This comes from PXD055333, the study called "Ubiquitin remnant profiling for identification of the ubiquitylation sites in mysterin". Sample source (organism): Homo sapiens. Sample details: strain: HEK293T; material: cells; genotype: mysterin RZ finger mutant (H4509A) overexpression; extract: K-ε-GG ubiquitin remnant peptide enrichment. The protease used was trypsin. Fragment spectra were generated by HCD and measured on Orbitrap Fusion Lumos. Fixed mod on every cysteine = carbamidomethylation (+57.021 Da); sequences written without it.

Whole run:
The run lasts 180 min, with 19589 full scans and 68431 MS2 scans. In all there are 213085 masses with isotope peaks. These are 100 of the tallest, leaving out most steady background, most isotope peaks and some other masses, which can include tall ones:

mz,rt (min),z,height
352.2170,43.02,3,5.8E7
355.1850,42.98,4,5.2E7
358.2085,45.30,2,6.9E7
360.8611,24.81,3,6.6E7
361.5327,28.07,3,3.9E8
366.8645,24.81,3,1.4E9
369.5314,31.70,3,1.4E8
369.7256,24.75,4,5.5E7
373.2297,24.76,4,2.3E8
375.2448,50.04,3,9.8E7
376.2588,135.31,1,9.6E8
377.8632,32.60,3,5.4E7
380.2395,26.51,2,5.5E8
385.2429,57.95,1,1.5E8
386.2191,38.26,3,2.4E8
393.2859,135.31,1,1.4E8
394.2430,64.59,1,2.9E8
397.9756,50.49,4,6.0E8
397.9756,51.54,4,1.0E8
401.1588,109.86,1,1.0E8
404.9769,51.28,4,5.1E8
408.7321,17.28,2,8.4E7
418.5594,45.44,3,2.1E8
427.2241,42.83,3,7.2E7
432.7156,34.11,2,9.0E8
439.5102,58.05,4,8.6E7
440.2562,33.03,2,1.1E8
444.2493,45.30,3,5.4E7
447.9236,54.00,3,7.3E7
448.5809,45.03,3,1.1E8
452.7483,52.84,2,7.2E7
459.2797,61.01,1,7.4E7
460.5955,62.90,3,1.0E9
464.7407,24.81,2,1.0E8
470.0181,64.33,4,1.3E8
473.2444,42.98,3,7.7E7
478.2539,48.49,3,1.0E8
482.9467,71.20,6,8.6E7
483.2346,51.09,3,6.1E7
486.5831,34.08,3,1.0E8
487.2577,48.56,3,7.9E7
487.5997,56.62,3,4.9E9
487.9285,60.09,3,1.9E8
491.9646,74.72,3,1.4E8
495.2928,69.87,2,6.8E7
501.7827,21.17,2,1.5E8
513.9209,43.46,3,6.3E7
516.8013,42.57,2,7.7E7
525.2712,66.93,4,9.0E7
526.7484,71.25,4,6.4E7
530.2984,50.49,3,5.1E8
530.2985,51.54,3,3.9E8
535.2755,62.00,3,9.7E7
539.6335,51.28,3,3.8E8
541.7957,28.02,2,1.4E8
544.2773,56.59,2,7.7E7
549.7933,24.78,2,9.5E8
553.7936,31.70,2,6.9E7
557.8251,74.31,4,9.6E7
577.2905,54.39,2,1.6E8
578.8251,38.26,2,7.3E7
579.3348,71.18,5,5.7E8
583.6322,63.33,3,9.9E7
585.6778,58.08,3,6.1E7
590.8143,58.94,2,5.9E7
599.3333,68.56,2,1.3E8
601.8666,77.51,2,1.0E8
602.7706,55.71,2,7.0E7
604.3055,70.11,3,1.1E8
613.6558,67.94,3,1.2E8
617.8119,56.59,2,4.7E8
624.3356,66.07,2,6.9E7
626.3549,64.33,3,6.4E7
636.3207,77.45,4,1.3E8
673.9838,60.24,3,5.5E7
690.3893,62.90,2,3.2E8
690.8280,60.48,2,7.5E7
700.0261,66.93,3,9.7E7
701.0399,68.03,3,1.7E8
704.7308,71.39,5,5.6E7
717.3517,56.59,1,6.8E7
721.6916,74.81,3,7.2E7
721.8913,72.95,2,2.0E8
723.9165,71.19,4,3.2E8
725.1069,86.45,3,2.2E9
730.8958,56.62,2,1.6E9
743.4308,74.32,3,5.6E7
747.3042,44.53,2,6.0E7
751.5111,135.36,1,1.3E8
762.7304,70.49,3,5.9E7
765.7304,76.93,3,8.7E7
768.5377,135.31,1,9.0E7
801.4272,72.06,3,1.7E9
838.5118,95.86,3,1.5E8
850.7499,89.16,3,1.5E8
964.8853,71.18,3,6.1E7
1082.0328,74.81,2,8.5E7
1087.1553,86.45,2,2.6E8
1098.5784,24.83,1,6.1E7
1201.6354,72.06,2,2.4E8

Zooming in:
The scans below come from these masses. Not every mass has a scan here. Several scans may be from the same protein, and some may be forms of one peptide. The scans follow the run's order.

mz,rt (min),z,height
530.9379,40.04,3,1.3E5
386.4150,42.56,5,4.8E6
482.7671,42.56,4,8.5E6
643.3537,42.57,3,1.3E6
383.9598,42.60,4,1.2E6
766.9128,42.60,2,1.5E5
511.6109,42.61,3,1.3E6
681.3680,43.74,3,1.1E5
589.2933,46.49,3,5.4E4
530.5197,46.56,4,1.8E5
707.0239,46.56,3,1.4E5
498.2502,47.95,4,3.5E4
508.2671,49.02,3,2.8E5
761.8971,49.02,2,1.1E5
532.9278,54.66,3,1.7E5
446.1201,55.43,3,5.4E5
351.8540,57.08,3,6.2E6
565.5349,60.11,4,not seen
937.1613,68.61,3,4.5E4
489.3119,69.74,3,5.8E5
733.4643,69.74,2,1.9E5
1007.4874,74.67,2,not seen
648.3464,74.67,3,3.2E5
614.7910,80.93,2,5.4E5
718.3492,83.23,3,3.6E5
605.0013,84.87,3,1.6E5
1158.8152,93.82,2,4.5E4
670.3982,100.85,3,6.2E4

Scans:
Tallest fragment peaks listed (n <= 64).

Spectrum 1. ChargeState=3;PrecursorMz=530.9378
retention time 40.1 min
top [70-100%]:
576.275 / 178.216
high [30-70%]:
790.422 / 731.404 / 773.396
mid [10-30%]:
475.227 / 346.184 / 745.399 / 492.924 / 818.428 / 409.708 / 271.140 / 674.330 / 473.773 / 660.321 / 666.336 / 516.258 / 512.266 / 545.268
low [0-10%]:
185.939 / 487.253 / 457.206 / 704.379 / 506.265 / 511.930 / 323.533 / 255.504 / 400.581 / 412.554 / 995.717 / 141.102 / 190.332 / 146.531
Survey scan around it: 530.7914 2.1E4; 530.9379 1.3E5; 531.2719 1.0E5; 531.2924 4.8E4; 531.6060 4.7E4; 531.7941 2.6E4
Fragment matches: y5 (576.275), b7 (773.396), y4 (475.227), y3 (346.184), a7 (745.399), y6++ (409.708), b4 (516.258)
Peptide: RPFDSGLK[GG]TEGNR (very strong)

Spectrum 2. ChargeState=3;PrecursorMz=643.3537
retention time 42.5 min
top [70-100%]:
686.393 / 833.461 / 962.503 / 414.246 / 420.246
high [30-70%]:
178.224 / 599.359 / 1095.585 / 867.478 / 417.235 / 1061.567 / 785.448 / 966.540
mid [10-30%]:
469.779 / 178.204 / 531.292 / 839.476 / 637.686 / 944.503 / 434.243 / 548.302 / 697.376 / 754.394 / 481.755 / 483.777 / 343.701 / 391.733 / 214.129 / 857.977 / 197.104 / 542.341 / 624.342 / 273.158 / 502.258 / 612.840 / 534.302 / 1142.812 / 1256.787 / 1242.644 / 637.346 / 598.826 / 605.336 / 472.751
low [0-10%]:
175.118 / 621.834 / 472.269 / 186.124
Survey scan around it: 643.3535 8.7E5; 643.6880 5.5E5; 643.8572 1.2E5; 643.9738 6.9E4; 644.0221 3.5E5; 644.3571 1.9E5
Fragment matches: y7 (686.393), y8 (833.461), y9 (962.503), y4 (414.246), y6 (599.359), b10 (1095.585), b8 (867.478), y8++ (417.235), y10 (1061.567), b9 (966.540), y10++ (531.292), p-NH3+++ (637.686), y9-H2O (944.503), b8++ (434.243), b10++ (548.302), b6 (697.376), b7 (754.394), y9++ (481.755), b9++ (483.777), y7++ (343.701), b2 (214.129), y16++ (857.977), b2-NH3 (197.104), y5 (542.341), y17+++ (624.342), int(SGK) (273.158), b11 (1242.644), p-H2O+++ (637.346), y9-H2O++ (472.751), y1 (175.118), b11++ (621.834), int(GK) (186.124)
Peptide: GRPSGK[GG]GIVEFSGKPAAR (very strong)

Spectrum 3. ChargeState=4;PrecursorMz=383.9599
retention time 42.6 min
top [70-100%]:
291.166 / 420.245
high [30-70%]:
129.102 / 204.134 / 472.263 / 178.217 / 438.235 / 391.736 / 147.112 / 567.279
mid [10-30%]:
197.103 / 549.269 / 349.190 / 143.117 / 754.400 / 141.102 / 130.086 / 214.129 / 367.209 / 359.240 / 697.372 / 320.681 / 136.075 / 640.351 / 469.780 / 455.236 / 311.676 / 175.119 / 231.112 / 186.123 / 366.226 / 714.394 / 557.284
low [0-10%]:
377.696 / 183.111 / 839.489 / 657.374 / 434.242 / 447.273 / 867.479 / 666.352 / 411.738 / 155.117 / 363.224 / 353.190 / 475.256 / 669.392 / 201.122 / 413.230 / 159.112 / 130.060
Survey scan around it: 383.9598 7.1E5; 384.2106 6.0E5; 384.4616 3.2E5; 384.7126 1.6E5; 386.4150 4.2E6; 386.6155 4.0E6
Against scan 2, the neutral mass is about 395.23 Da lighter. Shared peaks include that scan's b2, b6, b7, b8 and b8++. Shifted by that mass: that scan's y5 to 147.112 (y1 here), y6 to 204.134 (y2 here), y7 to 291.166 (y3 here), y8 to 438.235 (y4 here), y9 to 567.279 (y5 here).
Fragment matches: y3 (291.166), y1-H2O (129.102), y2 (204.134), y4 (438.235), y1 (147.112), y5 (567.279), b2-NH3 (197.103), y5-H2O (549.269), b6++ (349.190), b7 (754.400), y1-NH3 (130.086), b2 (214.129), b6 (697.372), b5 (455.236), y2-H2O (186.123), b7++ (377.696), a8 (839.489), b8++ (434.242), b8 (867.479), y6 (666.352)
Peptide: GRPSGK[GG]GIVEFSGK (very strong)

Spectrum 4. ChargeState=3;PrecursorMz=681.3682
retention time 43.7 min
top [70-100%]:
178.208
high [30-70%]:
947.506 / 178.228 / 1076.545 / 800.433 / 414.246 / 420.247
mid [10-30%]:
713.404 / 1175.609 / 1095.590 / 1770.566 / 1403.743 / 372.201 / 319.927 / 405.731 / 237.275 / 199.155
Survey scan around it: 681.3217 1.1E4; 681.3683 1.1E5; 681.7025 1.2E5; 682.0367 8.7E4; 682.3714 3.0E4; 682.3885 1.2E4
Fragment matches: y8 (947.506), y9 (1076.545), y7 (800.433), y4 (414.246), y6 (713.404), y10 (1175.609), b10 (1095.590)
Peptide: GRPSGK[GG]GIVEFSGK[GG]PAAR (very weak)

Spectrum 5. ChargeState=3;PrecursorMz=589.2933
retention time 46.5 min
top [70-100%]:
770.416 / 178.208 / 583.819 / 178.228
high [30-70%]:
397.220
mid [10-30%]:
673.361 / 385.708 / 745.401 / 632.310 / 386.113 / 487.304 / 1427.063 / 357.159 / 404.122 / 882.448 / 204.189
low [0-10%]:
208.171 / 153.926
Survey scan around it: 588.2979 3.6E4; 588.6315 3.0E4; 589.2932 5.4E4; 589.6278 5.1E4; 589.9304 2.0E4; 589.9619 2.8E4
Fragment matches: y8 (770.416), y11++ (583.819), int(PGK[GG]) (397.220), y7 (673.361), y8++ (385.708), b3-H2O (386.113), y5 (487.304), int(CPV) (357.159), b3 (404.122)
Peptide: ENCPVPGK[GG]PGEAVAAR (strong)

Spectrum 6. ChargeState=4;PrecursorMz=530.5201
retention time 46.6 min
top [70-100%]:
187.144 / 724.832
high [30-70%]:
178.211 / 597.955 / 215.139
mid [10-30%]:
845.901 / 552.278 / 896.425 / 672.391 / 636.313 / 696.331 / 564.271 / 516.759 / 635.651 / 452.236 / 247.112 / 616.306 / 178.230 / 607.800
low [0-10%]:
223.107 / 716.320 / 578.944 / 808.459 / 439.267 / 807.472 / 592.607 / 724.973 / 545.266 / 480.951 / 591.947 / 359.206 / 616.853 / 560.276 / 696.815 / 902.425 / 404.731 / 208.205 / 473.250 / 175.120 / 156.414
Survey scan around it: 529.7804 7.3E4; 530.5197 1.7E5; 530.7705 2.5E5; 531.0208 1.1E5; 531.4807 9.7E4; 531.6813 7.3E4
Fragment matches: a2 (187.144), y13++ (724.832), y15+++ (597.955), b2 (215.139), y14++ (845.901), y10++ (552.278), y15++ (896.425), y12++ (696.331), y14+++ (564.271), y9++ (516.759), y16+++ (635.651), y8++ (452.236), y11++ (616.306), y11-NH3++ (607.800), y13-NH3++ (716.320), y6++ (359.206), y1 (175.120)
Peptide: TLITK[GG]GCQAEADRAEVSR (very strong)

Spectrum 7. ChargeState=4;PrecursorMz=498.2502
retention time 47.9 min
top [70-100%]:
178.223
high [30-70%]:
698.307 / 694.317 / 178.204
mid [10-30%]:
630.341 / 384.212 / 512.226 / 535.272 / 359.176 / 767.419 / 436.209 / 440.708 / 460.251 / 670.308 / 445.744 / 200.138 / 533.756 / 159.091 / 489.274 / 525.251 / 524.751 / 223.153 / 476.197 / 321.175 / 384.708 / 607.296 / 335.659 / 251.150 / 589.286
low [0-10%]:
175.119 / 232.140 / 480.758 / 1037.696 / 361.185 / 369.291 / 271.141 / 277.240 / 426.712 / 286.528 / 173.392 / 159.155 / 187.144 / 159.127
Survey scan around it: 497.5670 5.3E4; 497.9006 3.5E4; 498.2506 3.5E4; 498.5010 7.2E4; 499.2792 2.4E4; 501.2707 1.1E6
Fragment matches: y5 (535.272), b6++ (359.176), y4 (436.209), b7++ (440.708), b9++ (533.756), b9-NH3++ (525.251), b9-H2O++ (524.751), b4 (476.197), y3 (321.175), b10++ (607.296), b5 (589.286)
Peptide: HSNHLQYVSFK[GG]VDSSK (very strong)

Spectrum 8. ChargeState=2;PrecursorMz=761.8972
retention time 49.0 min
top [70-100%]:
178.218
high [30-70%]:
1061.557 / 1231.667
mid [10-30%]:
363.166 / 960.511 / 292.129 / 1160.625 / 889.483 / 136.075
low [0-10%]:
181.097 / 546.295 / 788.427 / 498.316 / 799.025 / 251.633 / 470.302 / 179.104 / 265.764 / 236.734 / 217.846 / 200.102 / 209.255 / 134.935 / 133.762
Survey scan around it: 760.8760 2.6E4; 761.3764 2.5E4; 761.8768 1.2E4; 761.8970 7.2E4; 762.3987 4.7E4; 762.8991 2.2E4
Fragment matches: y8 (1061.557), y10 (1231.667), b3 (363.166), y7 (960.511), b2 (292.129), y9 (1160.625), Imm-Y (136.075), y3 (546.295), y5 (788.427), int(QA) (200.102)
Peptide: YQAVTATLEEK[GG]R (very strong)

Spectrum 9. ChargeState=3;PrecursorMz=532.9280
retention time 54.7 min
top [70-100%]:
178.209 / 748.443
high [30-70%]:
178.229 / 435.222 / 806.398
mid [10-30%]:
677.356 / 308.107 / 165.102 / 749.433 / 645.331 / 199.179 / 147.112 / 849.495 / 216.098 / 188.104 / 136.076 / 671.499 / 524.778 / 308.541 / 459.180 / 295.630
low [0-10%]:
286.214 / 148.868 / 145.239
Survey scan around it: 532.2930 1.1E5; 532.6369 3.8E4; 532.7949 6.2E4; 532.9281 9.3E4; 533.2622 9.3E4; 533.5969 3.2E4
Fragment matches: y5 (435.222), y7 (806.398), y6 (677.356), b2 (308.107), y11++ (645.331), y1 (147.112)
Peptide: FCIQEIEK[GG]SGGSK (strong)

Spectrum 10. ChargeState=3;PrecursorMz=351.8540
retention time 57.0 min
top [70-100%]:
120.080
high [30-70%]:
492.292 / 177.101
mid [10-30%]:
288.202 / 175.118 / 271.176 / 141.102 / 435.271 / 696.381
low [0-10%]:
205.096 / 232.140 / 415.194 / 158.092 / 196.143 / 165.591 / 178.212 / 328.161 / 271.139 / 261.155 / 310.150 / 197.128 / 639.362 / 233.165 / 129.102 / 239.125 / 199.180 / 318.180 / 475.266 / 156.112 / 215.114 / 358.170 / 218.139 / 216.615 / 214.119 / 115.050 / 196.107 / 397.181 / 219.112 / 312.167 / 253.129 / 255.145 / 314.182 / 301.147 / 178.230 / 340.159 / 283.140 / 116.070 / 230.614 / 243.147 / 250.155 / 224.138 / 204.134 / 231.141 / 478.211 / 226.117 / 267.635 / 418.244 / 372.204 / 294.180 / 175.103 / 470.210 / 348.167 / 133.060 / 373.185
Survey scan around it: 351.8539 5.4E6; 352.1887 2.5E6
Fragment matches: Imm-F (120.080), y4 (492.292), int(GF-CO) (177.101), y2 (288.202), y1 (175.118), y2-NH3 (271.176), y3 (435.271), y6 (696.381), int(GF) (205.096), b3 (415.194), y1-NH3 (158.092), b5++ (310.150), y5 (639.362), int(GFI) (318.180), y4-NH3 (475.266), b2 (358.170), y3++ (218.139), b3-H2O (397.181), b2-H2O (340.159), y3-NH3 (418.244)
Peptide: DK[GG]GFGFIR (very strong)

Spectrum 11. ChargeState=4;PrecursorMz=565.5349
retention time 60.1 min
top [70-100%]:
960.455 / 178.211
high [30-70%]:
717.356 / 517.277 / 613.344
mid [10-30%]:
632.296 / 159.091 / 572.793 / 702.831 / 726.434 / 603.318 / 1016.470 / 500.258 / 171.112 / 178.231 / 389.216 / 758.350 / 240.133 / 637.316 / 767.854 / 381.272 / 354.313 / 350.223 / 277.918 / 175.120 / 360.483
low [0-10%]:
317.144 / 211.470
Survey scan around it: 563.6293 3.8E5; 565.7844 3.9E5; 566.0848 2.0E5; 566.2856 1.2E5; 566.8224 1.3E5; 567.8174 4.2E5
Fragment matches: y4 (517.277), b4 (613.344), y5 (632.296), Imm-W (159.091), y9++ (572.793), y11++ (702.831), b5 (726.434), y8 (1016.470), b3 (500.258), y3 (389.216), y12-H2O++ (758.350), y10++ (637.316), y1 (175.120)
Peptide: WK[GG]ALIEMEKQQQDQVDR (very strong)

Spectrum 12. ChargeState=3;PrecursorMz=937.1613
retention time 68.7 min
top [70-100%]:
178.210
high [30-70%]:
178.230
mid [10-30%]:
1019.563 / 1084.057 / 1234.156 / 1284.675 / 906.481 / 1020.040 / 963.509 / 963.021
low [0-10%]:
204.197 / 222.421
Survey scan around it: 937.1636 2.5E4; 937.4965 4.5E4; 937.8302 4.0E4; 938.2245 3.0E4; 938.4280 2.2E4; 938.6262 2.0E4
Fragment matches: y18++ (1019.563), y12 (1284.675), y16++ (906.481), y17++ (963.021)
Peptide: LETGK[GG]EIIIEERPGQELTDVNGVR (weak)

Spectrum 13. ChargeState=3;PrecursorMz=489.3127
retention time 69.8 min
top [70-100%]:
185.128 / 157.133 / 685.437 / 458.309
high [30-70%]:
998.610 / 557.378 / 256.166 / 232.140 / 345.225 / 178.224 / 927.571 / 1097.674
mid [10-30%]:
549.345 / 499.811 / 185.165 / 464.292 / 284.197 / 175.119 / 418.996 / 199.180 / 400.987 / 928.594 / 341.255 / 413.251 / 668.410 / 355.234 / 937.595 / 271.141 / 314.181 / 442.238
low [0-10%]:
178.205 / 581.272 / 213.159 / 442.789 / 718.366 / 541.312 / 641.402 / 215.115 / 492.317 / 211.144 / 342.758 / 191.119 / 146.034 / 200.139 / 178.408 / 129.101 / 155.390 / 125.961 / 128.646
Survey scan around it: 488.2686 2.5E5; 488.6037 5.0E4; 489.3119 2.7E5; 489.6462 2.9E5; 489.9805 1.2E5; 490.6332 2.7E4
Fragment matches: b2 (185.128), a2 (157.133), y6 (685.437), y4 (458.309), y8 (998.610), y5 (557.378), b3 (256.166), y2 (232.140), y3 (345.225), y7 (927.571), y9 (1097.674), y9++ (549.345), y8++ (499.811), int(IV-CO) (185.165), y7++ (464.292), int(AIV) (284.197), y1 (175.119), int(VAK[GG]) (413.251), y6-NH3 (668.410), int(AAIV) (355.234), int(AK[GG]) (314.181), int(AK[GG]Q) (442.238), int(IV) (213.159), int(VAK[GG]Q) (541.312), y11++ (641.402), y2-NH3 (215.115)
Peptide: LAAIVAK[GG]QVLLGR (very strong)

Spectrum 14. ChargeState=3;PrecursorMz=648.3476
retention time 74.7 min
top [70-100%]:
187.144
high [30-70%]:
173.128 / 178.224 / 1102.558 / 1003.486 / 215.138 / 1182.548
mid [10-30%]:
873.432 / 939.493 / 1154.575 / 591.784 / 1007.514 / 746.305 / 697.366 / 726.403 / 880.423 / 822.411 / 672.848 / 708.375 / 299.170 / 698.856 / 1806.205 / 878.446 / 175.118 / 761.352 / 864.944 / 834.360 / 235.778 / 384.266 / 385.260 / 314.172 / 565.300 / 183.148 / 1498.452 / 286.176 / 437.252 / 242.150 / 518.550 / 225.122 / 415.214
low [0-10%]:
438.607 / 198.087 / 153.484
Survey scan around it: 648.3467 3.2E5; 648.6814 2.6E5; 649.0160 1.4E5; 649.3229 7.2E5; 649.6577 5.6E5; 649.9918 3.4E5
Fragment matches: a2 (187.144), y9 (1102.558), y8 (1003.486), b2 (215.138), y8-CH4SO (939.493), b12-H2O++ (697.366), y10++ (672.848), y11++ (708.375), y1 (175.118), y6 (761.352), y14++ (864.944), y3 (385.260), int(LAE) (314.172), b3 (286.176), b4 (415.214)
Peptide: TLAEIAK[GG]VELDNM[Oxidation]PLR (very strong)

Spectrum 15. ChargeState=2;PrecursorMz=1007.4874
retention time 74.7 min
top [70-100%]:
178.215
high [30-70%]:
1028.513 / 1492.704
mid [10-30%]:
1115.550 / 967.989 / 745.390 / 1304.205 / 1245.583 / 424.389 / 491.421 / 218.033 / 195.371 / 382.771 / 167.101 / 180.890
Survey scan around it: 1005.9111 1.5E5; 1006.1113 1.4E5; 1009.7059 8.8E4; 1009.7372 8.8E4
Fragment matches: y9 (1028.513), y13 (1492.704), y10 (1115.550), y6 (745.390)
Peptide: GFAFVTFESPADAK[GG]DAAR (weak)

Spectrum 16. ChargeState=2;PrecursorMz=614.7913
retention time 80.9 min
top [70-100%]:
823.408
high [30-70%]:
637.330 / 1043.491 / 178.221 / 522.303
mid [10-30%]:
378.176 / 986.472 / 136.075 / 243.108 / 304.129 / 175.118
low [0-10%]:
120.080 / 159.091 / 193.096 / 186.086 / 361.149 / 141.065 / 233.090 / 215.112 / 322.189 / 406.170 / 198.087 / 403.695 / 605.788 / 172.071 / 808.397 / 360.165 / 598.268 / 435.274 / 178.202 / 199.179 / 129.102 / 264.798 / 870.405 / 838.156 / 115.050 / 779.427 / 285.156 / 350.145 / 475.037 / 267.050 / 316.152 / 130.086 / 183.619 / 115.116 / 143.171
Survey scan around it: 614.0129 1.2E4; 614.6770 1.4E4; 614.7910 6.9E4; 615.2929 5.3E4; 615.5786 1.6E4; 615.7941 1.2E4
Fragment matches: y6 (823.408), y5 (637.330), y8 (1043.491), y4 (522.303), a5 (378.176), y7 (986.472), Imm-Y (136.075), b4 (243.108), y1 (175.118), Imm-F (120.080), Imm-W (159.091), b3 (186.086), a4 (215.112), y2 (322.189), b5 (406.170), y6-NH3++ (403.695), p-H2O++ (605.788), y3 (435.274), b2 (115.050), int(N[Deamidated]SL) (316.152)
Peptide: GGAGYWN[Deamidated]SLFR (very strong)

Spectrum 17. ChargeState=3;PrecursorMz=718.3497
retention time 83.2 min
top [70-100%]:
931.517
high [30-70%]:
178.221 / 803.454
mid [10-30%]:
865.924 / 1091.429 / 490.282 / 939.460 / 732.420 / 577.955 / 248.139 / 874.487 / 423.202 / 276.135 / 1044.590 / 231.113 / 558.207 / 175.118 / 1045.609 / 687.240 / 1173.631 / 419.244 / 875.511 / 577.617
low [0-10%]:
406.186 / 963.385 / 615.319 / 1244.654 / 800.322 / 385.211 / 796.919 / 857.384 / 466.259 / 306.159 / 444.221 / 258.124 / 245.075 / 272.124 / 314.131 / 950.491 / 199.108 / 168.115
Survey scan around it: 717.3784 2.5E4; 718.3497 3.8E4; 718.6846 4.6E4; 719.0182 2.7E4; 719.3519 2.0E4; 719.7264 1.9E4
Fragment matches: y8 (931.517), y6 (803.454), y15++ (865.924), b9-H2O (1091.429), y4 (490.282), y16++ (939.460), y5 (732.420), y15+++ isotope (577.955), a2 (248.139), y7 (874.487), b3 (423.202), b2 (276.135), y9 (1044.590), int(PTDED) (558.207), y1 (175.118), y10 (1173.631), y3 (419.244), y15+++ (577.617), b8-NH3 (963.385), y8++ (466.259), y2 (306.159), b2-H2O (258.124), int(DE) (245.075), int(PT) (199.108)
Peptide: QFFPTDEDEIGAAK[GG]ALMR (very strong)

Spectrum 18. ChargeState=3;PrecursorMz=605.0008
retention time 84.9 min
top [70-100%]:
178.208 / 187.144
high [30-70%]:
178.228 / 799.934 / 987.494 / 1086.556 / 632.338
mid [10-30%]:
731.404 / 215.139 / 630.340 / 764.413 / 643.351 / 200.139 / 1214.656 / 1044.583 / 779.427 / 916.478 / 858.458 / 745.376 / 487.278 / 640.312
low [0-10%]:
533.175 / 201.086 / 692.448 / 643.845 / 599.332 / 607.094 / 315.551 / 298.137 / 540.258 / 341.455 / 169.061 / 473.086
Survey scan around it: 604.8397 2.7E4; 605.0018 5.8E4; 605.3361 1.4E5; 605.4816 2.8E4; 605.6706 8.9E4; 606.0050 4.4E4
Compared with scan 14, this peptide measures about 130.04 Da lighter. Recurring here: scan 14's b2. Moved by the same mass, divided by the ion's charge: that scan's y11++ to 643.351, y14++ to 799.934.
Fragment matches: a2 (187.144), y14++ (799.934), y8 (987.494), y9 (1086.556), b2 (215.139), y5 (630.340), y13++ (764.413), y11++ (643.351), int(AK) (200.139), y10 (1214.656), y7 (858.458), y6 (745.376), int(AE) (201.086)
Peptide: TLAEIAKVELDNMPLR (very strong)

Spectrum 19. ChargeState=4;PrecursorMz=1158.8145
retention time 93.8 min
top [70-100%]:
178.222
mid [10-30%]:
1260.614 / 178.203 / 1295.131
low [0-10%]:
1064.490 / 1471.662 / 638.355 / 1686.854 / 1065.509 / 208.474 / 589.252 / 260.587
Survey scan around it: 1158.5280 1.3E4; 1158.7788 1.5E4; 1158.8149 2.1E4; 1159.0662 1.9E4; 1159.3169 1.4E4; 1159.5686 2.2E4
Fragment matches: y11 (1260.614), b22++ (1295.131), y9 (1064.490), b6 (638.355)
Peptide: ERPAAIPIEIK[GG]SIDDTSNFDDFPESDILQPVPNTTEPDYK selected as M+1 (weak)

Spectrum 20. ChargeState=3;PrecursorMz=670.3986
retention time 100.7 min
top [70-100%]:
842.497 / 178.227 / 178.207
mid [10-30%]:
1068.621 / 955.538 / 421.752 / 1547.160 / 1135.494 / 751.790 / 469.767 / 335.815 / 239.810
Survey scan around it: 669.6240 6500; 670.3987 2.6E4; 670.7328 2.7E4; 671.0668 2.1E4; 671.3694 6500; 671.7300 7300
Fragment matches: y8 (842.497), b9 (1068.621), b8 (955.538), y8++ (421.752), b8-NH3++ (469.767)
Peptide: K[GG]PFGAILNLVPLAESVVK (weak)

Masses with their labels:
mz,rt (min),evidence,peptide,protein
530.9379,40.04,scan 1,RPFDSGLK[GG]TEGNR,P4HA2
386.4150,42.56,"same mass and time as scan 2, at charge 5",GRPSGK[GG]GIVEFSGKPAAR,NONO
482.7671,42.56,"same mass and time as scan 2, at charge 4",GRPSGK[GG]GIVEFSGKPAAR,NONO
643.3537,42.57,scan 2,GRPSGK[GG]GIVEFSGKPAAR,NONO
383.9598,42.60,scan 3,GRPSGK[GG]GIVEFSGK,NONO
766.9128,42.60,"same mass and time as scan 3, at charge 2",GRPSGK[GG]GIVEFSGK,NONO
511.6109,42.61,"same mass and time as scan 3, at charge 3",GRPSGK[GG]GIVEFSGK,NONO
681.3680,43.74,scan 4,GRPSGK[GG]GIVEFSGK[GG]PAAR (only a guess),"NONO, if the peptide is right"
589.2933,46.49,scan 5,ENCPVPGK[GG]PGEAVAAR,TK1
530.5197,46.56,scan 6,TLITK[GG]GCQAEADRAEVSR,RRP12
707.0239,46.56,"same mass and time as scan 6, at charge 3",TLITK[GG]GCQAEADRAEVSR,RRP12
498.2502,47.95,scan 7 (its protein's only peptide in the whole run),HSNHLQYVSFK[GG]VDSSK,FBXL3 (rests on one peptide)
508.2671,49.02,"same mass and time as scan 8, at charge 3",YQAVTATLEEK[GG]R,RPL13A (or a close relative)
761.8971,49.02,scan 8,YQAVTATLEEK[GG]R,RPL13A (or a close relative)
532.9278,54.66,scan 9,FCIQEIEK[GG]SGGSK,RRP12
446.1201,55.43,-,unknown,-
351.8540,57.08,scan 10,DK[GG]GFGFIR,NONO
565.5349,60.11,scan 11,WK[GG]ALIEMEKQQQDQVDR,NONO
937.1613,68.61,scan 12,LETGK[GG]EIIIEERPGQELTDVNGVR (uncertain),"MRI1, if the peptide is right"
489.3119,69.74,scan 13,LAAIVAK[GG]QVLLGR,RPL13A
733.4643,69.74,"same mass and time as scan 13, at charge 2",LAAIVAK[GG]QVLLGR,RPL13A
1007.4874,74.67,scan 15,GFAFVTFESPADAK[GG]DAAR (uncertain),"RBMX (or a close relative), if the peptide is right"
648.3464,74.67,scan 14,TLAEIAK[GG]VELDNM[Oxidation]PLR,NONO
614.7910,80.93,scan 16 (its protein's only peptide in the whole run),GGAGYWN[Deamidated]SLFR,ITPR1 (rests on one peptide)
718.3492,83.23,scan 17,QFFPTDEDEIGAAK[GG]ALMR,P4HA2 (or a close relative)
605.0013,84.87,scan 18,TLAEIAKVELDNMPLR,NONO
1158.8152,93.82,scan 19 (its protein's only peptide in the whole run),ERPAAIPIEIK[GG]SIDDTSNFDDFPESDILQPVPNTTEPDYK selected as M+1 (uncertain),"STK38L, if the peptide is right (rests on one peptide)"
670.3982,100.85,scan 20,K[GG]PFGAILNLVPLAESVVK (uncertain),"TK1, if the peptide is right"

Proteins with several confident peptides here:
- Scans 1 and 17: 2 peptides of Isoform IIa of Prolyl 4-hydroxylase subunit alpha-2 (P4HA2, O15460-2). These scans cover residues 121-138 and 436-448 of its 533 residues. 1 of the peptides could also come from a close relative.
- Scans 2, 3, 10, 11, 14 and 18: 5 peptides of Non-POU domain-containing octamer-binding protein (NONO, Q15233). These scans cover residues 108-115, 120-135, 185-202 and 271-287 of its 471 residues. Scan 4 may belong here too.
- Scans 6 and 9: 2 peptides of RRP12-like protein (RRP12, Q5JTH9). These scans cover residues 287-299 and 667-684 of its 1297 residues.
- Scans 8 and 13: 2 peptides of Large ribosomal subunit protein uL13 (RPL13A, P40429). These scans cover residues 19-31 and 149-160 of its 203 residues. 1 of the peptides could also come from a close relative.